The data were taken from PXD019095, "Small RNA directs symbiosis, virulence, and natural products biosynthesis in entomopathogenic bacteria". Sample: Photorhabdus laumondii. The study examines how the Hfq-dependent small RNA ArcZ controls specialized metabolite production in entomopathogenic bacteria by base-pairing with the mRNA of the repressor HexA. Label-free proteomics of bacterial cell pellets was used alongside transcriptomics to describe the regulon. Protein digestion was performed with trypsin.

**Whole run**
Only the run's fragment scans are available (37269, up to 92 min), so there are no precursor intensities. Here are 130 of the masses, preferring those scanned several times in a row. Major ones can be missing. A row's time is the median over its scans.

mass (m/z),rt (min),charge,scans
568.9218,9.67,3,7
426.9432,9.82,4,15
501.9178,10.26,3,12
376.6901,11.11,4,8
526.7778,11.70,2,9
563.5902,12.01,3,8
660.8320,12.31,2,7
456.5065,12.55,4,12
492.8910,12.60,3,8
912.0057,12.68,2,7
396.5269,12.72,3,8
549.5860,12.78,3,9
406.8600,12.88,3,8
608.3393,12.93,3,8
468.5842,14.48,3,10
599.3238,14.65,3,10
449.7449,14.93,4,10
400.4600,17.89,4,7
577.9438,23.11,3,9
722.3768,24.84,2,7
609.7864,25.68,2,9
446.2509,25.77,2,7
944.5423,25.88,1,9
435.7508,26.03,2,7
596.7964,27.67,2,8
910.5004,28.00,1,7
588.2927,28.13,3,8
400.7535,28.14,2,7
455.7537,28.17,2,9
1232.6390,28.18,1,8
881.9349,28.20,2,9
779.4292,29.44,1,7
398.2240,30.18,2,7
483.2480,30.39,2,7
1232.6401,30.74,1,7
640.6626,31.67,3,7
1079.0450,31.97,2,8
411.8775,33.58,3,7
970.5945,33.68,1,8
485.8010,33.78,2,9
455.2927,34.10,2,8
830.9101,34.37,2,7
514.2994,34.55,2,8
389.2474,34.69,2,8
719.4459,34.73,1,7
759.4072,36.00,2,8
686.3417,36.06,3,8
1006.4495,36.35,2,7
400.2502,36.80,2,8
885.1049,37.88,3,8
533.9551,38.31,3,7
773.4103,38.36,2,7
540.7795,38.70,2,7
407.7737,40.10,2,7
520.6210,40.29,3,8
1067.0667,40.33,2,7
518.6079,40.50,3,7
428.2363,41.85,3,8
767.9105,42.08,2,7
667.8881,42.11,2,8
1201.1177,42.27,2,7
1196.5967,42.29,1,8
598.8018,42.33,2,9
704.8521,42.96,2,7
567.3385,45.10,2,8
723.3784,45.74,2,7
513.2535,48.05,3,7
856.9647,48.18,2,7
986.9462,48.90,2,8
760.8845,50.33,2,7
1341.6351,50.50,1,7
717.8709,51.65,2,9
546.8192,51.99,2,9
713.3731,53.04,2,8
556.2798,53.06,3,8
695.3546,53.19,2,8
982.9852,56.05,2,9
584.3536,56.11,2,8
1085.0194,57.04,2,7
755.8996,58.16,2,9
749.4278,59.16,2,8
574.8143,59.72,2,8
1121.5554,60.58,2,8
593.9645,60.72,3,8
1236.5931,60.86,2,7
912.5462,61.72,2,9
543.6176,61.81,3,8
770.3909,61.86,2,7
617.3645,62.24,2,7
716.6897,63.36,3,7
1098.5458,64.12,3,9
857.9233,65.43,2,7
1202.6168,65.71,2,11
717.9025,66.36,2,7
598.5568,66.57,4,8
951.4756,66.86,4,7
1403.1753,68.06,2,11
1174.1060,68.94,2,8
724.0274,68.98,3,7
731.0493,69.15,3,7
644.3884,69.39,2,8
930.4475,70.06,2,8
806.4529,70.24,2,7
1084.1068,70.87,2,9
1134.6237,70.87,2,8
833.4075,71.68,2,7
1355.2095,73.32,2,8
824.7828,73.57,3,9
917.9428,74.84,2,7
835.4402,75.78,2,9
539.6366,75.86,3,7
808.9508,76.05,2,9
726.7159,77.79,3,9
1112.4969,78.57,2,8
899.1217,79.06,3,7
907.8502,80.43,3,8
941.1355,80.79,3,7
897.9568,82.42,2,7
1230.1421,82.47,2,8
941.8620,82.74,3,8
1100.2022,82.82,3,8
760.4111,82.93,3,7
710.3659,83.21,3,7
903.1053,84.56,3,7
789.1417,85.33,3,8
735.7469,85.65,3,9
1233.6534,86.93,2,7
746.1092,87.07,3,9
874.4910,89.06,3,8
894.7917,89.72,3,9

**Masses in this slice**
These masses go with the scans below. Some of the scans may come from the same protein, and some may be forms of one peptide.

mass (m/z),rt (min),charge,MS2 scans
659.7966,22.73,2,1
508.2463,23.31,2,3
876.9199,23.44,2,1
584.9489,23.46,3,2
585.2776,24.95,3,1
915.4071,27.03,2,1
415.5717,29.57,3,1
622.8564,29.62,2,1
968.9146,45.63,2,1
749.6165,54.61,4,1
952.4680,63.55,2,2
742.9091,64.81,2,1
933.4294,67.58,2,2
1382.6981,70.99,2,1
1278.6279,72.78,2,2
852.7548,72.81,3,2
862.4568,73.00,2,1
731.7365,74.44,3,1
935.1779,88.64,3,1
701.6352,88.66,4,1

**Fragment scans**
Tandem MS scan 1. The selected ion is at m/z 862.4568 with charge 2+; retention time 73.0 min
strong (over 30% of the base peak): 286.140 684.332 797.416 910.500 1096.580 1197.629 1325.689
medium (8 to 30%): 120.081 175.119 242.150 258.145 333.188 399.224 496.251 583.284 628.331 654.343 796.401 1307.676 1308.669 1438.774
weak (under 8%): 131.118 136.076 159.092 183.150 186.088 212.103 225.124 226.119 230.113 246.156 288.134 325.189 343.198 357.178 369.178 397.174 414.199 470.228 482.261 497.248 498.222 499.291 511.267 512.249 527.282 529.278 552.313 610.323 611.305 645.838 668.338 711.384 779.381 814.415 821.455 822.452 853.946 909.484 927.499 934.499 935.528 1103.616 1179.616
Annotation: 175.119 y1 +R; 246.156 y2 +A; 333.188 y3 +S; 496.251 y4 +Y; 583.284 y5 +S; 684.332 y6 +T; 797.416 y7 +L; 910.500 y8 +L; 1096.580 y9 +W; 1197.629 y10 +T; 1325.689 y11 +Q; 1438.774 y12 +L; 286.140 b3 +DGI; 399.224 b4 +L; 527.282 b5 +Q; 628.331 b6 +T; 814.415 b7 +W; 927.499 b8 +L; 1179.616 y10-18; 1307.676 y11-18; 1308.669 y11-17; 654.343 y11-18^2; 610.323 b6-18; 611.305 b6-17; 796.401 b7-18; 909.484 b8-18; 258.145 a3; 499.291 a5; 853.946 parent-17^2; 212.103 internal QT-18; 230.113 internal QT; 242.150 internal LQ; 288.134 internal TW; 325.189 internal LQT-18; 343.198 internal LQT; 529.278 internal LQTW; 136.076 immonium Y; 159.092 immonium W; 497.248 y4 isotope
Candidate peptides: {"DGILQTWLLTSYSAR": 0.99}

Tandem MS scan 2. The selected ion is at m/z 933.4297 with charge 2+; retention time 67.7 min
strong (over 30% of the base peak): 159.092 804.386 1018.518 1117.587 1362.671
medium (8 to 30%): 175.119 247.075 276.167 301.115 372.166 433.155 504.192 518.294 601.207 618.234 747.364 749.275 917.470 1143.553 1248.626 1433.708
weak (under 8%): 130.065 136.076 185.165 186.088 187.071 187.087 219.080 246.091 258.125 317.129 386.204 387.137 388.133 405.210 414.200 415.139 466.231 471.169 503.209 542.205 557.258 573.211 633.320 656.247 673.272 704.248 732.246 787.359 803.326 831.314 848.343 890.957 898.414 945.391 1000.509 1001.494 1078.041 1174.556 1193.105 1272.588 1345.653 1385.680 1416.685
Annotation: 175.119 y1 +R; 276.167 y2 +T; 405.210 y3 +E; 518.294 y4 +I; 633.320 y5 +D; 747.364 y6 +N; 804.386 y7 +G; 917.470 y8 +I; 1018.518 y9 +T; 1117.587 y10 +V; 1248.626 y11 +M; 1362.671 y12 +N; 1433.708 y13 +A; 247.075 b2 +DM; 433.155 b3 +W; 504.192 b4 +A; 618.234 b5 +N; 749.275 b6 +M; 848.343 b7 +V; 787.359 y7-17; 1000.509 y9-18; 1001.494 y9-17; 1345.653 y12-17; 1416.685 y13-17; 415.139 b3-18; 601.207 b5-17; 732.246 b6-17; 831.314 b7-17; 219.080 a2; 186.088 internal AN; 246.091 internal NM; 258.125 internal WA; 317.129 internal ANM; 372.166 internal WAN; 386.204 internal TIGN; 503.209 internal MWAN; 159.092 immonium W
Candidate peptides: {"DMWANMVTIGNDIETR": 0.99}

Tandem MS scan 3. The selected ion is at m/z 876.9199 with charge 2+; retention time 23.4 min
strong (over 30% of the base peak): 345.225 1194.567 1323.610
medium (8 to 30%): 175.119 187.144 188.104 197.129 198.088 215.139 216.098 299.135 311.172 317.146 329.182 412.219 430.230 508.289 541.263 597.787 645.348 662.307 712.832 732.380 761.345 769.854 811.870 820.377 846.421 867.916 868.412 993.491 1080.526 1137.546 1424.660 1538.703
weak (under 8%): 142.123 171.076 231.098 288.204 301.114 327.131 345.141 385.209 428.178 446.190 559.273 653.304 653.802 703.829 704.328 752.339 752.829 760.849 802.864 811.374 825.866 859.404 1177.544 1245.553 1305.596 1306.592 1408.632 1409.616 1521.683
Annotation: 175.119 y1 +R; 288.204 y2 +I; 345.225 y3 +G; 508.289 y4 +Y; 645.348 y5 +H; 732.380 y6 +S; 846.421 y7 +N; 993.491 y8 +F; 1080.526 y9 +S; 1137.546 y10 +G; 1194.567 y11 +G; 597.787 y11^2; 1323.610 y12 +E; 662.307 y12^2; 1424.660 y13 +T; 712.832 y13^2; 1538.703 y14 +N; 769.854 y14^2; 820.377 y15^2 +T; 215.139 b2 +IT; 329.182 b3 +N; 430.230 b4 +T; 559.273 b5 +E; 1245.553 b12; 1177.544 y11-17; 1305.596 y12-18; 1306.592 y12-17; 653.304 y12-18^2; 703.829 y13-18^2; 1521.683 y14-17; 760.849 y14-18^2; 761.345 y14-17^2; 811.374 y15-18^2; 811.870 y15-17^2; 197.129 b2-18; 311.172 b3-18; 412.219 b4-18; 541.263 b5-18; 187.144 a2; 867.916 parent-18^2; 868.412 parent-17^2; 188.104 internal TN-28; 198.088 internal TN-18; 216.098 internal TN; 231.098 internal TE; 299.135 internal TNT-18; 317.146 internal TNT; 327.131 internal NTE-18; 345.141 internal NTE; 446.190 internal TNTE; 653.802 y12-18^2 isotope; 704.328 y13-18^2 isotope
Candidate peptides: {"ITNTEGGSFNSHYGIR": 0.99}

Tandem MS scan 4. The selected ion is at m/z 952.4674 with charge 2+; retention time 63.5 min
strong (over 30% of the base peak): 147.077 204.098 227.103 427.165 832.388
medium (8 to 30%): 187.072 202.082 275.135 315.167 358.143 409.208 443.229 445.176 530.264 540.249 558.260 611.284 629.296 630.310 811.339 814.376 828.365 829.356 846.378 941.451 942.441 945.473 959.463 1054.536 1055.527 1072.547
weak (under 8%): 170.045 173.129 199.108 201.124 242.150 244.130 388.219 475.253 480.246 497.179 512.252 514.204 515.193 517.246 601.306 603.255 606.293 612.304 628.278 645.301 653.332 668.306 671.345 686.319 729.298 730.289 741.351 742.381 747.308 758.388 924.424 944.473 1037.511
Annotation: 147.077 y1 +Q; 204.098 y2 +G; 275.135 y3 +A; 388.219 y4 +I; 475.253 y5 +S; 606.293 y6 +M; 832.388 y8 +PE; 945.473 y9 +L; 202.082 b2 +SN; 315.167 b3 +I; 443.229 b4 +Q; 603.255 b5 +C[+57.0215]; 747.308 b7 +GS; 846.378 b8 +V; 959.463 b9 +L; 1072.547 b10 +L; 187.072 y2-17; 814.376 y8-18; 729.298 b7-18; 730.289 b7-17; 828.365 b8-18; 829.356 b8-17; 941.451 b9-18; 942.441 b9-17; 1054.536 b10-18; 1055.527 b10-17; 173.129 internal SI-28; 199.108 internal PE-28; 201.124 internal SI; 227.103 internal PE; 242.150 internal IQ; 244.130 internal GSV; 358.143 internal PEM; 445.176 internal PEMS; 558.260 internal PEMSI; 629.296 internal PEMSIA; 630.310 internal PEMSIA isotope
Candidate peptides: {"SNIQC[+57.0215]GSVLLPEMSIAGQ": 0.99}

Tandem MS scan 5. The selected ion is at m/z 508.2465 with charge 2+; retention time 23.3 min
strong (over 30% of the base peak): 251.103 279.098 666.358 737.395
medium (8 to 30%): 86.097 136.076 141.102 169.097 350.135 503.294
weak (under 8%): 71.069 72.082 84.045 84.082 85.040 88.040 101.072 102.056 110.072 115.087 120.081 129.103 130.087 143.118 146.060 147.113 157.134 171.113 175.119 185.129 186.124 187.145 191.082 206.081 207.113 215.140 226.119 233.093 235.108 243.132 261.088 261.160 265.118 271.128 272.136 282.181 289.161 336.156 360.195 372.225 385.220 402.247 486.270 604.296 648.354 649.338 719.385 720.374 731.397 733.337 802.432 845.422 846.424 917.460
Annotation: 175.119 y1 +R; 289.161 y2 +N; 402.247 y3 +I; 503.294 y4 +T; 666.358 y5 +Y; 737.395 y6 +A; 279.098 b2 +DY; 350.135 b3 +A; 272.136 y2-17; 385.220 y3-17; 486.270 y4-17; 648.354 y5-18; 719.385 y6-18; 720.374 y6-17; 360.195 y6-18^2; 261.088 b2-18; 88.040 a1; 251.103 a2; 187.145 internal TI-28; 207.113 internal YA-28; 215.140 internal TI; 235.108 internal YA; 265.118 internal YT; 336.156 internal AYT; 86.097 immonium L/I; 136.076 immonium Y
Candidate peptides: {"DYAYTINR": 0.99}

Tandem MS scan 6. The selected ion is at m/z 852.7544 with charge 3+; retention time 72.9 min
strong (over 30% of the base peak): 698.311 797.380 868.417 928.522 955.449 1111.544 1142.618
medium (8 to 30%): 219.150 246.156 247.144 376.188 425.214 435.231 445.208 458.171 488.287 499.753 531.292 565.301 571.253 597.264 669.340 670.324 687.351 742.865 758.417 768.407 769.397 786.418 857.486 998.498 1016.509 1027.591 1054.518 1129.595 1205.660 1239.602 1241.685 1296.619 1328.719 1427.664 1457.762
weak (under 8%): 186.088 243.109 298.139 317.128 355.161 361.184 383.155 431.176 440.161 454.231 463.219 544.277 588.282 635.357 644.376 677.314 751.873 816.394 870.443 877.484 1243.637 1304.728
Annotation: 425.214 y3 +YSR; 597.264 y5 +GD; 698.311 y6 +T; 797.380 y7 +V; 868.417 y8 +A; 955.449 y9 +S; 1054.518 y10 +V; 1111.544 y11 +G; 1239.602 y12 +Q; 1296.619 y13 +G; 1427.664 y14 +M; 317.128 b3 +QMG; 588.282 b6 +TGL; 687.351 b7 +V; 786.418 b8 +V; 1016.509 b10 +TE; 1129.595 b11 +L; 458.171 b5-17; 571.253 b6-17; 669.340 b7-18; 670.324 b7-17; 768.407 b8-18; 769.397 b8-17; 870.443 b9-17; 998.498 b10-18; 186.088 internal GQ; 243.109 internal GQG
Candidate peptides: {"QMGTGLVVTELMGQGVSAVTGDYSR": 0.99}
Likely co-fragmented peptide: FVESVDVAVNLGIDAR (2+, m/z 852.45): 246.156 y2; 247.144 b2; 361.184 y3; 376.188 b3; 463.219 b4; 531.292 y5; 644.376 y6; 677.314 b6; 758.417 y7; 857.486 y8; 928.522 y9; 1027.591 y10; 1142.618 y11; 1241.685 y12; 1328.719 y13; 1457.762 y14

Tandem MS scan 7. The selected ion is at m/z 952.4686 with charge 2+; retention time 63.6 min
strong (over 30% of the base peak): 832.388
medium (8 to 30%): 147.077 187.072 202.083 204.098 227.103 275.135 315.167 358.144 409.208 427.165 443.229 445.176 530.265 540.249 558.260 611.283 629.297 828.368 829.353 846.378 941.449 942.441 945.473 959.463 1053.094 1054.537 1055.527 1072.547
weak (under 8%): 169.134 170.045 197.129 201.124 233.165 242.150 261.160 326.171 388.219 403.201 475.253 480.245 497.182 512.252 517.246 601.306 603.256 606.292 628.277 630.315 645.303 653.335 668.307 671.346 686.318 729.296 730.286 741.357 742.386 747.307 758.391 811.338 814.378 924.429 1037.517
Same precursor as scan 4 and at about the same time. Shared peaks include that scan's y1, y2, y3, y4, y5, y6, y8 and y9.
Annotation: 147.077 y1 +Q; 204.098 y2 +G; 275.135 y3 +A; 388.219 y4 +I; 475.253 y5 +S; 606.292 y6 +M; 832.388 y8 +PE; 945.473 y9 +L; 202.083 b2 +SN; 315.167 b3 +I; 443.229 b4 +Q; 603.256 b5 +C[+57.0215]; 747.307 b7 +GS; 846.378 b8 +V; 959.463 b9 +L; 1072.547 b10 +L; 187.072 y2-17; 814.378 y8-18; 729.296 b7-18; 730.286 b7-17; 828.368 b8-18; 829.353 b8-17; 941.449 b9-18; 942.441 b9-17; 1054.537 b10-18; 1055.527 b10-17; 201.124 internal SI; 227.103 internal PE; 242.150 internal IQ; 358.144 internal PEM; 403.201 internal MSIA; 445.176 internal PEMS; 558.260 internal PEMSI; 629.297 internal PEMSIA
Candidate peptides: {"SNIQC[+57.0215]GSVLLPEMSIAGQ": 0.99}

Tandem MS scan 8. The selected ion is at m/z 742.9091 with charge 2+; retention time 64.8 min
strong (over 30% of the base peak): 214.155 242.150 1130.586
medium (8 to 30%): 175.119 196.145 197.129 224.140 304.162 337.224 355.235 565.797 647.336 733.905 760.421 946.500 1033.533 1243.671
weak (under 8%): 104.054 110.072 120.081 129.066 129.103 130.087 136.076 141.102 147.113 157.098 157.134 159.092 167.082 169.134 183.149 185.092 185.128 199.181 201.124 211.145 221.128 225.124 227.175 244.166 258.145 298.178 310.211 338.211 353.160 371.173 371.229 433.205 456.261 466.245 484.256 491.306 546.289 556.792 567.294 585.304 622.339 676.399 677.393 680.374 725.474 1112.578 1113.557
Annotation: 175.119 y1 +R; 304.162 y2 +E; 433.205 y3 +E; 546.289 y4 +I; 647.336 y5 +T; 760.421 y6 +L; 946.500 y7 +W; 1033.533 y8 +S; 1130.586 y9 +P; 565.797 y9^2; 1243.671 y10 +L; 622.339 y10^2; 242.150 b2 +QI; 355.235 b3 +L; 1112.578 y9-18; 1113.557 y9-17; 556.792 y9-18^2; 224.140 b2-18; 225.124 b2-17; 337.224 b3-18; 338.211 b3-17; 214.155 a2; 733.905 parent-18^2; 157.098 internal PS-28; 167.082 internal PS-18; 183.149 internal LP-28; 185.092 internal PS; 199.181 internal IL-28; 211.145 internal LP; 227.175 internal IL; 298.178 internal LPS; 353.160 internal PSW-18; 371.173 internal PSW; 484.256 internal LPSW; 585.304 internal PSWLT; 159.092 immonium W
Candidate peptides: {"QILPSWLTIEER": 0.99}

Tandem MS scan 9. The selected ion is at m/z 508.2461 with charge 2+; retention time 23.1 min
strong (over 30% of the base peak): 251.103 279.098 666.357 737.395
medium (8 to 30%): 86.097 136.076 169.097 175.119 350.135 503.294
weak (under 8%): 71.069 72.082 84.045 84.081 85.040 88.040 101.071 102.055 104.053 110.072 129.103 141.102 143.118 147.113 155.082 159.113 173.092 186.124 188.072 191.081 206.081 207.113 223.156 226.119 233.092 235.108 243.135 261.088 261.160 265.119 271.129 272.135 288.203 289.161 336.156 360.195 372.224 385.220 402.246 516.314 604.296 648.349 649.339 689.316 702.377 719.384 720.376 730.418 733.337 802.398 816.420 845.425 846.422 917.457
The same precursor as scan 5 and at about the same time. Recurring here: scan 5's b2, b3, y1, y2, y3, y4, y5 and y6.
Annotation: 175.119 y1 +R; 289.161 y2 +N; 402.246 y3 +I; 503.294 y4 +T; 666.357 y5 +Y; 737.395 y6 +A; 279.098 b2 +DY; 350.135 b3 +A; 272.135 y2-17; 385.220 y3-17; 648.349 y5-18; 719.384 y6-18; 360.195 y6-18^2; 261.088 b2-18; 88.040 a1; 251.103 a2; 207.113 internal YA-28; 235.108 internal YA; 265.119 internal YT; 336.156 internal AYT; 86.097 immonium L/I; 136.076 immonium Y; 720.376 y6-18 isotope
Candidate peptides: {"DYAYTINR": 0.99}

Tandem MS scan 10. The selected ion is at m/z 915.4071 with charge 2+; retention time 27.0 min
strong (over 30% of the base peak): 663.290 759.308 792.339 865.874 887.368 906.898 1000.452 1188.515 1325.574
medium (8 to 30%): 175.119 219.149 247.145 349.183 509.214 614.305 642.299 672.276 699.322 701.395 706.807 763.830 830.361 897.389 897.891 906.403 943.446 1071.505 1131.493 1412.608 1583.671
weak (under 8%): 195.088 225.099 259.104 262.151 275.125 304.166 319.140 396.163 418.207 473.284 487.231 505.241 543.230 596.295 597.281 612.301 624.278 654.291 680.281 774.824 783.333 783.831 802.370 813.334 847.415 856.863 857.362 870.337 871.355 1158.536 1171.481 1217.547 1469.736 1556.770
Annotation: 175.119 y1 +R; 262.151 y2 +S; 349.183 y3 +S; 509.214 y4 +C[+57.0215]; 672.276 y5 +Y; 759.308 y6 +S; 887.368 y7 +Q; 1000.452 y8 +L; 1131.493 y9 +M; 1188.515 y10 +G; 1325.574 y11 +H; 663.290 y11^2; 1412.608 y12 +S; 706.807 y12^2; 763.830 y13^2 +N; 1583.671 y14 +G; 792.339 y14^2; 865.874 y15^2 +F; 247.145 b2 +VF; 304.166 b3 +G; 418.207 b4 +N; 505.241 b5 +S; 642.299 b6 +H; 699.322 b7 +G; 830.361 b8 +M; 943.446 b9 +L; 1071.505 b10 +Q; 1158.536 b11 +S; 870.337 y7-17; 1171.481 y10-17; 783.333 y14-18^2; 783.831 y14-17^2; 856.863 y15-18^2; 857.362 y15-17^2; 487.231 b5-18; 813.334 b8-17; 219.149 a2; 614.305 a6; 802.370 a8; 906.403 parent-18^2; 906.898 parent-17^2; 195.088 internal HG; 225.099 internal SH; 259.104 internal GNS; 319.140 internal FGN; 396.163 internal GNSH
Candidate peptides: {"VFGNSHGMLQSYC[+57.0215]SSR": 0.99}

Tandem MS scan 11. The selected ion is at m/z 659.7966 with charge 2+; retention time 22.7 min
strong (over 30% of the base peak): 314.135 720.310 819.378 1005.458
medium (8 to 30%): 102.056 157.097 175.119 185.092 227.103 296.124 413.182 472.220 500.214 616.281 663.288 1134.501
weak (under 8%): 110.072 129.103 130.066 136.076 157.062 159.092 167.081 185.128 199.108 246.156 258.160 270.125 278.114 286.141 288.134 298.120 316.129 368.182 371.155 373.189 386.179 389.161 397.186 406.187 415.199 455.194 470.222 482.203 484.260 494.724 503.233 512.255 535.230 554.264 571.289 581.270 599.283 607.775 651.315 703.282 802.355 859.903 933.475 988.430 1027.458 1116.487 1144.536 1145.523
Annotation: 175.119 y1 +R; 246.156 y2 +A; 406.187 y3 +C[+57.0215]; 535.230 y4 +E; 663.288 y5 +Q; 720.310 y6 +G; 819.378 y7 +V; 1005.458 y8 +W; 503.233 y8^2; 1134.501 y9 +E; 616.281 y10^2 +P; 185.092 b2 +SP; 314.135 b3 +E; 500.214 b4 +W; 599.283 b5 +V; 389.161 y3-17; 703.282 y6-17; 802.355 y7-17; 988.430 y8-17; 494.724 y8-17^2; 1116.487 y9-18; 167.081 b2-18; 296.124 b3-18; 482.203 b4-18; 581.270 b5-18; 157.097 a2; 286.141 a3; 472.220 a4; 571.289 a5; 199.108 internal PE-28; 227.103 internal PE; 288.134 internal EW-28; 298.120 internal EW-18; 316.129 internal EW; 397.186 internal EWV-18; 413.182 internal PEW; 415.199 internal EWV; 512.255 internal PEWV; 102.056 immonium E; 159.092 immonium W
Candidate peptides: {"SPEWVGQEC[+57.0215]AR": 0.99}

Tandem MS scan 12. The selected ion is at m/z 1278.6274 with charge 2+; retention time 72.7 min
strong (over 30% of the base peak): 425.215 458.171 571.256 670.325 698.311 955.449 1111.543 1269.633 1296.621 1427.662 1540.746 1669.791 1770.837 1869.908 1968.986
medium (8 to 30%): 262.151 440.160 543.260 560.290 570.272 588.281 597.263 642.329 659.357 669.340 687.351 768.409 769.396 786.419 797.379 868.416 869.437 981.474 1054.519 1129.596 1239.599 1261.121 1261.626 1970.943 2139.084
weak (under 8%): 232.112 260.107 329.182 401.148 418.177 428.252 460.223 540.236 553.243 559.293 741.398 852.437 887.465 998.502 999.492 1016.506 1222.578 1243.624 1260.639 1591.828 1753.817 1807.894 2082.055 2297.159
The same neutral mass as scan 6, in a different charge state and at about the same time. The peaks in common include that scan's y7, y8, y9, y10, y11, y12, y13 and y14.
Annotation: 262.151 y2 +SR; 425.215 y3 +Y; 540.236 y4 +D; 597.263 y5 +G; 698.311 y6 +T; 797.379 y7 +V; 868.416 y8 +A; 955.449 y9 +S; 1054.519 y10 +V; 1111.543 y11 +G; 1239.599 y12 +Q; 1296.621 y13 +G; 1427.662 y14 +M; 1540.746 y15 +L; 1669.791 y16 +E; 1770.837 y17 +T; 1869.908 y18 +V; 1968.986 y19 +V; 2082.055 y20 +L; 2139.084 y21 +G; 2297.159 y23 +GT; 260.107 b2 +QM; 418.177 b4 +GT; 588.281 b6 +GL; 687.351 b7 +V; 786.419 b8 +V; 887.465 b9 +T; 1016.506 b10 +E; 1129.596 b11 +L; 1260.639 b12 +M; 1222.578 y12-17; 1753.817 y17-17; 401.148 b4-17; 458.171 b5-17; 570.272 b6-18; 571.256 b6-17; 669.340 b7-18; 670.325 b7-17; 768.409 b8-18; 769.396 b8-17; 998.502 b10-18; 999.492 b10-17; 232.112 a2; 560.290 a6; 659.357 a7; 1269.633 parent-18^2; 329.182 internal GTGL
Candidate peptides: {"QMGTGLVVTELMGQGVSAVTGDYSR": 0.99}

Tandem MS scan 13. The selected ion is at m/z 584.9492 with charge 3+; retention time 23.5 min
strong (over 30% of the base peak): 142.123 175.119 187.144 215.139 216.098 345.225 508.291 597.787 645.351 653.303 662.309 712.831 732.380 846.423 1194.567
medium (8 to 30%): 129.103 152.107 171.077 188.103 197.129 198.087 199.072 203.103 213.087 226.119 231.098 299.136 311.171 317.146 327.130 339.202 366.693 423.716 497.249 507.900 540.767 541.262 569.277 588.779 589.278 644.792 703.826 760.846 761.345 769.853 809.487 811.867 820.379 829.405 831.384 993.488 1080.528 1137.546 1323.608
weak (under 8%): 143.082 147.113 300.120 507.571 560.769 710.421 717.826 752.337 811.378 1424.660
The same neutral mass as scan 3, in a different charge state and at about the same time. The peaks in common include scan 3's y11, y11^2, y12, y12^2, y13, y13^2, y14^2 and y15^2.
Annotation: 175.119 y1 +R; 345.225 y3 +GI; 508.291 y4 +Y; 645.351 y5 +H; 732.380 y6 +S; 366.693 y6^2; 846.423 y7 +N; 423.716 y7^2; 993.488 y8 +F; 497.249 y8^2; 1080.528 y9 +S; 540.767 y9^2; 1137.546 y10 +G; 569.277 y10^2; 1194.567 y11 +G; 597.787 y11^2; 1323.608 y12 +E; 662.309 y12^2; 1424.660 y13 +T; 712.831 y13^2; 769.853 y14^2 +N; 820.379 y15^2 +T; 215.139 b2 +IT; 560.769 y10-17^2; 588.779 y11-18^2; 589.278 y11-17^2; 653.303 y12-18^2; 703.826 y13-18^2; 760.846 y14-18^2; 761.345 y14-17^2; 811.378 y15-18^2; 811.867 y15-17^2; 197.129 b2-18; 311.171 b3-18; 541.262 b5-18; 187.144 a2; 188.103 internal TN-28; 198.087 internal TN-18; 203.103 internal TE-28; 213.087 internal TE-18; 216.098 internal TN; 231.098 internal TE; 299.136 internal TNT-18; 317.146 internal TNT
Candidate peptides: {"ITNTEGGSFNSHYGIR": 0.99}

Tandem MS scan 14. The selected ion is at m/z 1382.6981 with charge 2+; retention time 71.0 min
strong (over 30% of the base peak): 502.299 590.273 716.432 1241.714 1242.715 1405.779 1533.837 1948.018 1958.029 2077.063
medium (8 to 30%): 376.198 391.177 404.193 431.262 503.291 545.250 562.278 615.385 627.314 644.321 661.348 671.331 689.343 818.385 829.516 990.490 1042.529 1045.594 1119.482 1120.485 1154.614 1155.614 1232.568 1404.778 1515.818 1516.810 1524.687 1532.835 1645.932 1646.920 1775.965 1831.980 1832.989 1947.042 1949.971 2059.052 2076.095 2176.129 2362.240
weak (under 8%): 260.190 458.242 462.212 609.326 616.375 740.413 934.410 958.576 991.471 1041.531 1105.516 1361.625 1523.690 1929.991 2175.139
Annotation: 431.262 y4; 502.299 y5 +A; 615.385 y6 +I; 716.432 y7 +T; 829.516 y8 +I; 1045.594 y10 +SE; 1241.714 y12 +PV; 1404.778 y13 +Y; 1532.835 y14 +Q; 1645.932 y15 +I; 1831.980 y17 +GE; 2175.139 y20 +VEN[+0.9840]; 404.193 b5; 590.273 b6 +W; 689.343 b7 +V; 818.385 b8 +E; 1119.482 b11 +N[+0.9840]GE; 1232.568 b12 +I; 1523.690 b14 +QY; 1515.818 y14-17; 1929.991 y18-17; 2059.052 y19-17; 671.331 b7-18; 376.198 a5; 562.278 a6; 661.348 a7; 391.177 internal GFW; 462.212 internal AGFW; 1120.485 b11 isotope; 1242.715 y12 isotope; 1405.779 y13 isotope; 1516.810 y14-17 isotope; 1524.687 b14 isotope; 1533.837 y14 isotope
Candidate peptides: {"GAAGFWVEN[+0.9840]GEIQYPVSEITIAGNLK": 0.75}

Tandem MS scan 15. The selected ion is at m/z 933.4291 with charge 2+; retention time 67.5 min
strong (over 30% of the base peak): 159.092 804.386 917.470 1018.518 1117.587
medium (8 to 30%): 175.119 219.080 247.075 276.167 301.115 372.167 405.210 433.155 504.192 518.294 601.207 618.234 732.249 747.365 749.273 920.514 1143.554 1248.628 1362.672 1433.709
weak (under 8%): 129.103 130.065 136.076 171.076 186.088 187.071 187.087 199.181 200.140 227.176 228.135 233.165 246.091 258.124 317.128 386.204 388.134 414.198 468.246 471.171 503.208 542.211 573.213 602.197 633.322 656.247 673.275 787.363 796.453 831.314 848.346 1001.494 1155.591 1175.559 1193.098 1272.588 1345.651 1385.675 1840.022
The same precursor as scan 2 and at about the same time. Recurring here: that scan's y6, y7, y8, y9, y10, y11, y12 and y13.
Annotation: 175.119 y1 +R; 276.167 y2 +T; 405.210 y3 +E; 518.294 y4 +I; 633.322 y5 +D; 747.365 y6 +N; 804.386 y7 +G; 917.470 y8 +I; 1018.518 y9 +T; 1117.587 y10 +V; 1248.628 y11 +M; 1362.672 y12 +N; 1433.709 y13 +A; 247.075 b2 +DM; 433.155 b3 +W; 504.192 b4 +A; 618.234 b5 +N; 749.273 b6 +M; 848.346 b7 +V; 787.363 y7-17; 1001.494 y9-17; 1345.651 y12-17; 601.207 b5-17; 732.249 b6-17; 831.314 b7-17; 219.080 a2; 186.088 internal AN; 246.091 internal NM; 258.124 internal WA; 317.128 internal ANM; 372.167 internal WAN; 386.204 internal TIGN; 503.208 internal MWAN; 159.092 immonium W
Candidate peptides: {"DMWANMVTIGNDIETR": 0.99}

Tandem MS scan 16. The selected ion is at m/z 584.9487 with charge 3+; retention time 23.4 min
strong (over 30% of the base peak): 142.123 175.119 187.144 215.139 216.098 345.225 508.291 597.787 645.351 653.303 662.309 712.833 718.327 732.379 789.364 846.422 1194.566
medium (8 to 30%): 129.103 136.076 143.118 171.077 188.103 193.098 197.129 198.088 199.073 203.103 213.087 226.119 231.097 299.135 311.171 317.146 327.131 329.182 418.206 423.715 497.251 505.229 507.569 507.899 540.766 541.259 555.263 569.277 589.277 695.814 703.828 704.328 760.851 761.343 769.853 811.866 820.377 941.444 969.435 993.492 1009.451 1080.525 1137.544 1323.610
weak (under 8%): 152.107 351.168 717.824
The same neutral mass as scan 3, in a different charge state and at about the same time. Recurring here: that scan's y10, y11, y11^2, y12, y12^2, y13^2, y14^2 and y15^2.
Annotation: 175.119 y1 +R; 345.225 y3 +GI; 508.291 y4 +Y; 645.351 y5 +H; 732.379 y6 +S; 846.422 y7 +N; 423.715 y7^2; 993.492 y8 +F; 497.251 y8^2; 1080.525 y9 +S; 540.766 y9^2; 1137.544 y10 +G; 569.277 y10^2; 1194.566 y11 +G; 597.787 y11^2; 1323.610 y12 +E; 662.309 y12^2; 712.833 y13^2 +T; 769.853 y14^2 +N; 820.377 y15^2 +T; 215.139 b2 +IT; 329.182 b3 +N; 589.277 y11-17^2; 653.303 y12-18^2; 703.828 y13-18^2; 760.851 y14-18^2; 761.343 y14-17^2; 811.866 y15-17^2; 197.129 b2-18; 311.171 b3-18; 541.259 b5-18; 187.144 a2; 188.103 internal TN-28; 198.088 internal TN-18; 203.103 internal TE-28; 213.087 internal TE-18; 216.098 internal TN; 231.097 internal TE; 299.135 internal TNT-18; 317.146 internal TNT; 136.076 immonium Y; 704.328 y13-18^2 isotope
Candidate peptides: {"ITNTEGGSFNSHYGIR": 0.99}

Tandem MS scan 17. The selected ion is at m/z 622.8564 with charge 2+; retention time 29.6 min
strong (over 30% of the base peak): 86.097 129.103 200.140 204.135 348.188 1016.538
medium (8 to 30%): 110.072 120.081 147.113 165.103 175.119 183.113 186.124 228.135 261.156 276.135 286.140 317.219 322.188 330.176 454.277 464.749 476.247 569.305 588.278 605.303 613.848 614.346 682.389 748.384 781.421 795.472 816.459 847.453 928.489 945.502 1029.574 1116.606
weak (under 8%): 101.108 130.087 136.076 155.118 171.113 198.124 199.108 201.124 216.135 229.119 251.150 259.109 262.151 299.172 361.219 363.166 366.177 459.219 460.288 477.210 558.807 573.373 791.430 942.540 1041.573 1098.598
Annotation: 147.113 y1 +K; 204.135 y2 +G; 317.219 y3 +L; 454.277 y4 +H; 569.305 y5 +D; 682.389 y6 +L; 795.472 y7 +L; 942.540 y8 +F; 1029.574 y9 +S; 1116.606 y10 +S; 558.807 y10^2; 216.135 b2 +KS; 791.430 b7; 928.489 b8 +H; 464.749 b8^2; 1041.573 b9 +L; 1098.598 b10 +G; 129.103 y1-18; 130.087 y1-17; 186.124 y2-18; 198.124 b2-18; 199.108 b2-17; 286.140 b3-17; 101.108 a1; 613.848 parent-18^2; 614.346 parent-17^2; 348.188 internal SFL; 366.177 internal LDH; 86.097 immonium L/I; 110.072 immonium H; 120.081 immonium F
Candidate peptides: {"KSSFLLDHLGK": 0.99}
Likely co-fragmented peptide: NIAENELVVSR (2+, m/z 622.34): 175.119 y1; 228.135 b2; 262.151 y2; 299.172 b3; 361.219 y3; 460.288 y4; 573.373 y5; 816.459 y7; 945.502 y8; 1016.538 y9

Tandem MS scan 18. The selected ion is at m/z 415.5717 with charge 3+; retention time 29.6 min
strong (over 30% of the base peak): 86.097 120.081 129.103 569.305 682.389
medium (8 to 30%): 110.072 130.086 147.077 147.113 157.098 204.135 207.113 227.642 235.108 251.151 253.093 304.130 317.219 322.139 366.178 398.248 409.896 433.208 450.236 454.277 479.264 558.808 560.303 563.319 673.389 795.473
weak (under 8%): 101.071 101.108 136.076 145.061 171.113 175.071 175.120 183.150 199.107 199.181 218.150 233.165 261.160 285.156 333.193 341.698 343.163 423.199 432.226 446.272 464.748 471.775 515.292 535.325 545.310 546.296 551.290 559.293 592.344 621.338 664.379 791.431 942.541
Same neutral mass as scan 17, in a different charge state and at about the same time. Recurring here: scan 17's y2, y3, y4, y5, y6, y7, y8 and y10^2.
Annotation: 147.113 y1 +K; 204.135 y2 +G; 317.219 y3 +L; 454.277 y4 +H; 227.642 y4^2; 569.305 y5 +D; 285.156 y5^2; 682.389 y6 +L; 341.698 y6^2; 795.473 y7 +L; 942.541 y8 +F; 471.775 y8^2; 515.292 y9^2 +S; 558.808 y10^2 +S; 450.236 b4; 563.319 b5 +L; 791.431 b7 +LD; 464.748 b8^2 +H; 129.103 y1-18; 130.086 y1-17; 551.290 y5-18; 664.379 y6-18; 199.107 b2-17; 432.226 b4-18; 433.208 b4-17; 545.310 b5-18; 546.296 b5-17; 101.108 a1; 535.325 a5; 409.896 parent-17^3; 147.077 internal SS-28; 171.113 internal LG; 175.071 internal SS; 207.113 internal SF-28; 233.165 internal FL-28; 235.108 internal SF; 251.151 internal HL; 253.093 internal DH; 261.160 internal FL; 304.130 internal SSF-18; 322.139 internal SSF; 366.178 internal LDH; 423.199 internal DHLG; 479.264 internal LLDH; 86.097 immonium L/I; 110.072 immonium H; 120.081 immonium F
Candidate peptides: {"KSSFLLDHLGK": 0.99}

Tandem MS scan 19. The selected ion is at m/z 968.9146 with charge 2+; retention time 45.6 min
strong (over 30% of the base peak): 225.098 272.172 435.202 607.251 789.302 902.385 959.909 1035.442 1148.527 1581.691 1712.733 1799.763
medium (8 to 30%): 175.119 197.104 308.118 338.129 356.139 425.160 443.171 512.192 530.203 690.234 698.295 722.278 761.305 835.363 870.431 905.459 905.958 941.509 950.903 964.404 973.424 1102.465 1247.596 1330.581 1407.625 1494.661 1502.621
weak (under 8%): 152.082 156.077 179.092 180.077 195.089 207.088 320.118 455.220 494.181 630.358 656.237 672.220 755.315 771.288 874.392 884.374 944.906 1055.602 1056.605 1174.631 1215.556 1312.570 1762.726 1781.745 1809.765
Annotation: 175.119 y1 +R; 435.202 y3 +ME; 607.251 y5 +GD; 722.278 y6 +D; 835.363 y7 +L; 964.404 y8 +E; 1035.442 y9 +A; 1148.527 y10 +I; 1247.596 y11 +V; 1407.625 y12 +C[+57.0215]; 1494.661 y13 +S; 1581.691 y14 +S; 1712.733 y15 +M; 1799.763 y16 +S; 225.098 b2 +HS; 356.139 b3 +M; 443.171 b4 +S; 530.203 b5 +S; 690.234 b6 +C[+57.0215]; 789.302 b7 +V; 902.385 b8 +I; 973.424 b9 +A; 1102.465 b10 +E; 1215.556 b11 +L; 1330.581 b12 +D; 1502.621 b14 +GD; 1762.726 b16 +ME; 1781.745 y16-18; 207.088 b2-18; 338.129 b3-18; 425.160 b4-18; 512.192 b5-18; 672.220 b6-18; 771.288 b7-18; 884.374 b8-18; 1312.570 b12-18; 197.104 a2; 761.305 a7; 874.392 a8; 959.909 parent-18^2
Candidate peptides: {"HSMSSC[+57.0215]VIAELDGDMER": 0.99}

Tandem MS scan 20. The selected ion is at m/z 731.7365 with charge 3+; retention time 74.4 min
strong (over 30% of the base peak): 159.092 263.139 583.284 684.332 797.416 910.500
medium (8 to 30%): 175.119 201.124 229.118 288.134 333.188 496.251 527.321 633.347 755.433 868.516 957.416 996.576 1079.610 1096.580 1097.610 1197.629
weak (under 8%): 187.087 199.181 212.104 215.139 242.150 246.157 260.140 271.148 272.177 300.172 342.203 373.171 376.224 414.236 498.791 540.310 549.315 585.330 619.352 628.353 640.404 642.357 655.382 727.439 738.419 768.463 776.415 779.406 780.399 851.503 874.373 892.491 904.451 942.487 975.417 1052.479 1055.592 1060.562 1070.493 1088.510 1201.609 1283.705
Against scan 1, the neutral mass is about 469.29 Da heavier. Shared peaks include that scan's y3, y4, y5, y6, y7, y8, y9 and y10. Shifted by that mass: that scan's b3 to 755.433 (b7 here), b4 to 868.516 (b8 here), b5 to 996.576 (b9 here), b7 to 1283.705 (b11 here).
Annotation: 175.119 y1 +R; 246.157 y2 +A; 333.188 y3 +S; 496.251 y4 +Y; 583.284 y5 +S; 684.332 y6 +T; 797.416 y7 +L; 910.500 y8 +L; 1096.580 y9 +W; 1197.629 y10 +T; 229.118 b2 +DI; 342.203 b3 +I; 585.330 b5 +KD; 755.433 b7 +GI; 868.516 b8 +L; 996.576 b9 +Q; 498.791 b9^2; 549.315 b10^2 +T; 1283.705 b11 +W; 779.406 y7-18; 892.491 y8-18; 1079.610 b10-18; 540.310 b10-18^2; 633.347 b11-18^2; 201.124 a2; 727.439 a7; 215.139 internal LT; 242.150 internal LQ; 260.140 internal TW-28; 272.177 internal WL-28; 288.134 internal TW; 300.172 internal WL; 414.236 internal IKDG; 159.092 immonium W; 780.399 y7-18 isotope
Candidate peptides: {"DIIKDGILQTWLLTSYSAR": 0.99}

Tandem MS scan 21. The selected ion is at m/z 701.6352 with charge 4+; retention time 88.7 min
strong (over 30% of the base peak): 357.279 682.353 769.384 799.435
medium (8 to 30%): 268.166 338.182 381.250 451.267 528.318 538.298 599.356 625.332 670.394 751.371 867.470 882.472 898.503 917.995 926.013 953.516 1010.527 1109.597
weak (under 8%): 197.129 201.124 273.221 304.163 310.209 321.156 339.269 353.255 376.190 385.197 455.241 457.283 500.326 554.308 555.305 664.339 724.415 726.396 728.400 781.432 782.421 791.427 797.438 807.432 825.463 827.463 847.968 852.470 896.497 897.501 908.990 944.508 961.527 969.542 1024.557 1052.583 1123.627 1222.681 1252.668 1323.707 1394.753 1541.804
Annotation: 338.182 y2 +YR; 451.267 y3 +I; 538.298 y4 +S; 625.332 y5 +S; 682.353 y6 +G; 769.384 y7 +S; 385.197 y7^2; 882.472 y8 +I; 1010.527 y10 +GA; 1109.597 y11 +V; 555.305 y11^2; 1222.681 y12 +L; 782.421 y15^2 +FGH; 867.470 y17^2 +GL; 917.995 y18^2 +T; 268.166 b3 +APV; 381.250 b4 +L; 528.318 b5 +F; 599.356 b6 +A; 670.394 b7 +A; 799.435 b8 +E; 898.503 b9 +V; 969.542 b10 +A; 791.427 b16^2; 847.968 b17^2 +L; 897.501 b18^2 +V; 926.013 b19^2 +G; 961.527 b20^2 +A; 321.156 y2-17; 304.163 y5-18^2; 664.339 y6-18; 751.371 y7-18; 376.190 y7-18^2; 908.990 y18-18^2; 944.508 y19-18^2; 781.432 b8-18; 1052.583 b11-18; 353.255 a4; 500.326 a5; 197.129 internal PV; 201.124 internal IS; 310.209 internal PVL; 455.241 internal LFGH; 457.283 internal PVLF
Candidate peptides: {"APVLFAAEVATGLFGHLVGAISGSSIYR": 0.99}

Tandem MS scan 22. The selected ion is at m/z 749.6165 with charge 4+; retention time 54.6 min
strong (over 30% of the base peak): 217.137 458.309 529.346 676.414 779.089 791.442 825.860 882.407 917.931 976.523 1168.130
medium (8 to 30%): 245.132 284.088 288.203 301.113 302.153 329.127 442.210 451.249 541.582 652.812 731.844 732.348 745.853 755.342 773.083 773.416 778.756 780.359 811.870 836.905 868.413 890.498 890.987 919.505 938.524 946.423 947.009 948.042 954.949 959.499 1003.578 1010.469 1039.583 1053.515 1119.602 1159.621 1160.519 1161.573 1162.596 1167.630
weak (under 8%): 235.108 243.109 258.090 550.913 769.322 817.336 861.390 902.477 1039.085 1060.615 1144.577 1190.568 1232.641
Annotation: 288.203 y2 +LR; 458.309 y4 +GL; 529.346 y5 +A; 676.414 y6 +F; 791.442 y7 +D; 919.505 y8 +Q; 976.523 y9 +G; 1232.641 y12 +AGQ; 302.153 b3 +LGM; 755.342 b8; 442.210 b10^2 +AG; 1053.515 b12 +GI; 1190.568 b13 +H; 652.812 b14^2 +N; 745.853 b15^2 +W; 825.860 b16^2 +C[+57.0215]; 550.913 b16^3; 882.407 b17^2 +I; 917.931 b18^2 +A; 1010.469 b20^2 +GQ; 1160.519 b23^2 +GQD; 902.477 y8-17; 451.249 y8-18^2; 959.499 y9-17; 1144.577 y11-17; 243.109 internal GQG; 301.113 internal GQD
Candidate peptides: {"LGMASTGHAGGIHNWC[+57.0215]IAGQGQDFAGLLR": 0.99}

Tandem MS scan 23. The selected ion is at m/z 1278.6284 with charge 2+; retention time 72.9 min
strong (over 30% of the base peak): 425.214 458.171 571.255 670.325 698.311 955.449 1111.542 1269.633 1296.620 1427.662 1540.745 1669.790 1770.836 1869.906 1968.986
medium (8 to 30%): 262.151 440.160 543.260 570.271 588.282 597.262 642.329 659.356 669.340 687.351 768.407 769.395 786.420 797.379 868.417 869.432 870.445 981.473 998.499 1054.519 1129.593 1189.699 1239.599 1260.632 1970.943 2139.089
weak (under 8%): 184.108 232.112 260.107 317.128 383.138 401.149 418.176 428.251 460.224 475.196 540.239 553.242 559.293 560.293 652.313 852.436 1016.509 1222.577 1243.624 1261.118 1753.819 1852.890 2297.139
Same neutral mass as scan 6, at another charge and at about the same time. Recurring here: that scan's y7, y8, y9, y10, y11, y12, y13 and y14.
Annotation: 262.151 y2 +SR; 425.214 y3 +Y; 540.239 y4 +D; 597.262 y5 +G; 698.311 y6 +T; 797.379 y7 +V; 868.417 y8 +A; 955.449 y9 +S; 1054.519 y10 +V; 1111.542 y11 +G; 1239.599 y12 +Q; 1296.620 y13 +G; 1427.662 y14 +M; 1540.745 y15 +L; 1669.790 y16 +E; 1770.836 y17 +T; 1869.906 y18 +V; 1968.986 y19 +V; 2139.089 y21 +GL; 2297.139 y23 +GT; 260.107 b2 +QM; 317.128 b3 +G; 418.176 b4 +T; 475.196 b5 +G; 588.282 b6 +L; 687.351 b7 +V; 786.420 b8 +V; 1016.509 b10 +TE; 1129.593 b11 +L; 1260.632 b12 +M; 1222.577 y12-17; 1753.819 y17-17; 1852.890 y18-17; 401.149 b4-17; 458.171 b5-17; 570.271 b6-18; 571.255 b6-17; 669.340 b7-18; 670.325 b7-17; 768.407 b8-18; 769.395 b8-17; 870.445 b9-17; 998.499 b10-18; 232.112 a2; 560.293 a6; 659.356 a7; 1269.633 parent-18^2; 869.432 y8 isotope
Candidate peptides: {"QMGTGLVVTELMGQGVSAVTGDYSR": 0.99}

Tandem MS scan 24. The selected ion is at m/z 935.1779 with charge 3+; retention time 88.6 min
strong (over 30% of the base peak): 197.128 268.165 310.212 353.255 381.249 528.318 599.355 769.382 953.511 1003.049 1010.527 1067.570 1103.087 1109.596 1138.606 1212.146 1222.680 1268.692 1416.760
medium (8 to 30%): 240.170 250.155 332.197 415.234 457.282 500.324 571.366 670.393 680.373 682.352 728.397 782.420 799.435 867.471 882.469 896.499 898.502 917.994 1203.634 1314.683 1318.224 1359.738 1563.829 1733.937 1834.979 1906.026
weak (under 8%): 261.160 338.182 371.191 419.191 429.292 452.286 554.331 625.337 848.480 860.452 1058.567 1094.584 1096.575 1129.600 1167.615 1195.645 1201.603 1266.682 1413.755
The same neutral mass as scan 21, at another charge and at about the same time. Shared peaks include scan 21's y7, y8, y10, y11, y12, y15^2, y17^2 and y18^2.
Annotation: 338.182 y2 +YR; 625.337 y5 +SSI; 682.352 y6 +G; 769.382 y7 +S; 882.469 y8 +I; 953.511 y9 +A; 1010.527 y10 +G; 1109.596 y11 +V; 1222.680 y12 +L; 1359.738 y13 +H; 680.373 y13^2; 1416.760 y14 +G; 1563.829 y15 +F; 782.420 y15^2; 1733.937 y17 +GL; 867.471 y17^2; 1834.979 y18 +T; 917.994 y18^2; 1906.026 y19 +A; 1003.049 y20^2 +V; 1067.570 y21^2 +E; 1103.087 y22^2 +A; 1138.606 y23^2 +A; 1212.146 y24^2 +F; 1268.692 y25^2 +L; 1318.224 y26^2 +V; 268.165 b3 +APV; 381.249 b4 +L; 528.318 b5 +F; 599.355 b6 +A; 670.393 b7 +A; 799.435 b8 +E; 898.502 b9 +V; 1058.567 y21-18^2; 1094.584 y22-17^2; 1129.600 y23-18^2; 1203.634 y24-17^2; 250.155 b3-18; 240.170 a3; 353.255 a4; 500.324 a5; 571.366 a6; 197.128 internal PV; 261.160 internal LF; 310.212 internal PVL; 332.197 internal LFA; 371.191 internal AAEV; 419.191 internal FAAE; 457.282 internal PVLF
Candidate peptides: {"APVLFAAEVATGLFGHLVGAISGSSIYR": 0.99}

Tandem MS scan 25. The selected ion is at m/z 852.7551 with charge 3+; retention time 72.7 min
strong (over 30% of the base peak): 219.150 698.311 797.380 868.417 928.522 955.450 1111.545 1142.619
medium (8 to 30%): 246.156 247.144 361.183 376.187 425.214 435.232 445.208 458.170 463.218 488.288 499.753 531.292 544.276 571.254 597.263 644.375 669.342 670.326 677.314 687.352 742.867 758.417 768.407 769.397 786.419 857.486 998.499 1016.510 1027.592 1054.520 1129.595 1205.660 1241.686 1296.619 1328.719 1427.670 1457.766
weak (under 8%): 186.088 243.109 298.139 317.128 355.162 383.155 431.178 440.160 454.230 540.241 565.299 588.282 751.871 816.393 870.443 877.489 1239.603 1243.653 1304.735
The same neutral mass as scan 23, at another charge and at about the same time. Recurring here: scan 23's y7, y8, y9, y10, y11, y12, y13 and y14.
Annotation: 425.214 y3 +YSR; 540.241 y4 +D; 597.263 y5 +G; 698.311 y6 +T; 797.380 y7 +V; 868.417 y8 +A; 955.450 y9 +S; 1054.520 y10 +V; 1111.545 y11 +G; 1239.603 y12 +Q; 1296.619 y13 +G; 1427.670 y14 +M; 317.128 b3 +QMG; 588.282 b6 +TGL; 687.352 b7 +V; 786.419 b8 +V; 1016.510 b10 +TE; 1129.595 b11 +L; 458.170 b5-17; 571.254 b6-17; 669.342 b7-18; 670.326 b7-17; 768.407 b8-18; 769.397 b8-17; 870.443 b9-17; 998.499 b10-18; 186.088 internal GQ; 243.109 internal GQG
Candidate peptides: {"QMGTGLVVTELMGQGVSAVTGDYSR": 0.99}
Likely co-fragmented peptide: FVESVDVAVNLGIDAR (2+, m/z 852.45): 246.156 y2; 247.144 b2; 361.183 y3; 376.187 b3; 463.218 b4; 531.292 y5; 644.375 y6; 677.314 b6; 758.417 y7; 857.486 y8; 928.522 y9; 1027.592 y10; 1142.619 y11; 1241.686 y12; 1328.719 y13; 1457.766 y14

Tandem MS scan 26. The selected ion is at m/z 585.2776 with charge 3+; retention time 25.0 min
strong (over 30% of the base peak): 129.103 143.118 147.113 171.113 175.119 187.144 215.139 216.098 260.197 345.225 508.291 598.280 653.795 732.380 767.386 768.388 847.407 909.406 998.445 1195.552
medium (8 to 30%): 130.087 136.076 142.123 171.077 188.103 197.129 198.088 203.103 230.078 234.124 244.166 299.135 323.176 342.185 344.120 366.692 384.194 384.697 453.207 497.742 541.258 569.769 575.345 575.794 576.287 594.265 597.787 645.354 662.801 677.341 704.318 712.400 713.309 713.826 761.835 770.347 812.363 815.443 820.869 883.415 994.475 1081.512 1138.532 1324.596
Against scan 13, this peptide measures about 0.99 Da heavier. Shared peaks include scan 13's b2, y1, y3, y4, y5, y6 and y6^2. Moved by the same mass, divided by the ion's charge: scan 13's y7 to 847.407, y8 to 994.475, y8^2 to 497.742, y9 to 1081.512, y9^2 to 541.258.
Annotation: 175.119 y1 +R; 345.225 y3 +GI; 508.291 y4 +Y; 645.354 y5 +H; 323.176 y5^2; 732.380 y6 +S; 366.692 y6^2; 847.407 y7 +N[+0.9840]; 994.475 y8 +F; 497.742 y8^2; 1081.512 y9 +S; 541.258 y9^2; 1138.532 y10 +G; 569.769 y10^2; 1195.552 y11 +G; 598.280 y11^2; 1324.596 y12 +E; 662.801 y12^2; 770.347 y14^2 +NT; 820.869 y15^2 +T; 215.139 b2 +IT; 653.795 y12-18^2; 704.318 y13-18^2; 761.835 y14-17^2; 812.363 y15-17^2; 197.129 b2-18; 187.144 a2; 143.118 internal GI-28; 171.113 internal GI; 188.103 internal TN-28; 198.088 internal TN-18; 216.098 internal TN; 136.076 immonium Y
Candidate peptides: {"ITNTEGGSFN[+0.9840]SHYGIR": 0.99}

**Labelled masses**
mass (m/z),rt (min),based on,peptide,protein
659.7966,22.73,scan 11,SPEWVGQEC[+57.0215]AR,pmbA
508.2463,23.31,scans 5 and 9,DYAYTINR,pmbA
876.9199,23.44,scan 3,ITNTEGGSFNSHYGIR,pmbA
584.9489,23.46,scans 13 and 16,ITNTEGGSFNSHYGIR,pmbA
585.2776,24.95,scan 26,ITNTEGGSFN[+0.9840]SHYGIR,pmbA
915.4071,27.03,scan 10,VFGNSHGMLQSYC[+57.0215]SSR,pmbA
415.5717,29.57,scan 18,KSSFLLDHLGK,pmbA
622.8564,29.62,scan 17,KSSFLLDHLGK,pmbA
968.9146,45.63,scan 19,HSMSSC[+57.0215]VIAELDGDMER,pmbA
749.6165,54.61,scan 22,LGMASTGHAGGIHNWC[+57.0215]IAGQGQDFAGLLR,pmbA
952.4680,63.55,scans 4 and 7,SNIQC[+57.0215]GSVLLPEMSIAGQ,pmbA
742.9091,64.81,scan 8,QILPSWLTIEER,pmbA
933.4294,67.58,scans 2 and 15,DMWANMVTIGNDIETR,pmbA
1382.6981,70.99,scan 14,GAAGFWVEN[+0.9840]GEIQYPVSEITIAGNLK (uncertain),"pmbA, if the peptide is right"
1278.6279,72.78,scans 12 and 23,QMGTGLVVTELMGQGVSAVTGDYSR,pmbA
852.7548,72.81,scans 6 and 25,QMGTGLVVTELMGQGVSAVTGDYSR,pmbA
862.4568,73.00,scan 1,DGILQTWLLTSYSAR,pmbA
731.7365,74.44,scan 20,DIIKDGILQTWLLTSYSAR,pmbA
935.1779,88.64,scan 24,APVLFAAEVATGLFGHLVGAISGSSIYR,pmbA
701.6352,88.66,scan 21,APVLFAAEVATGLFGHLVGAISGSSIYR,pmbA

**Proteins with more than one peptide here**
- Scans 1, 2, 3, 4, 5, 6, 7, 8, 9, 10, 11, 12, 13, 15, 16, 17, 18, 19, 20, 21, 22, 23, 24, 25 and 26: 14 peptides of Metalloprotease PmbA (pmbA, A0A6L9JWN0). These scans cover residues 151-207, 214-224, 240-290, 313-331, 333-386 and 413-446 of its 446 residues. Scan 14 may belong here too.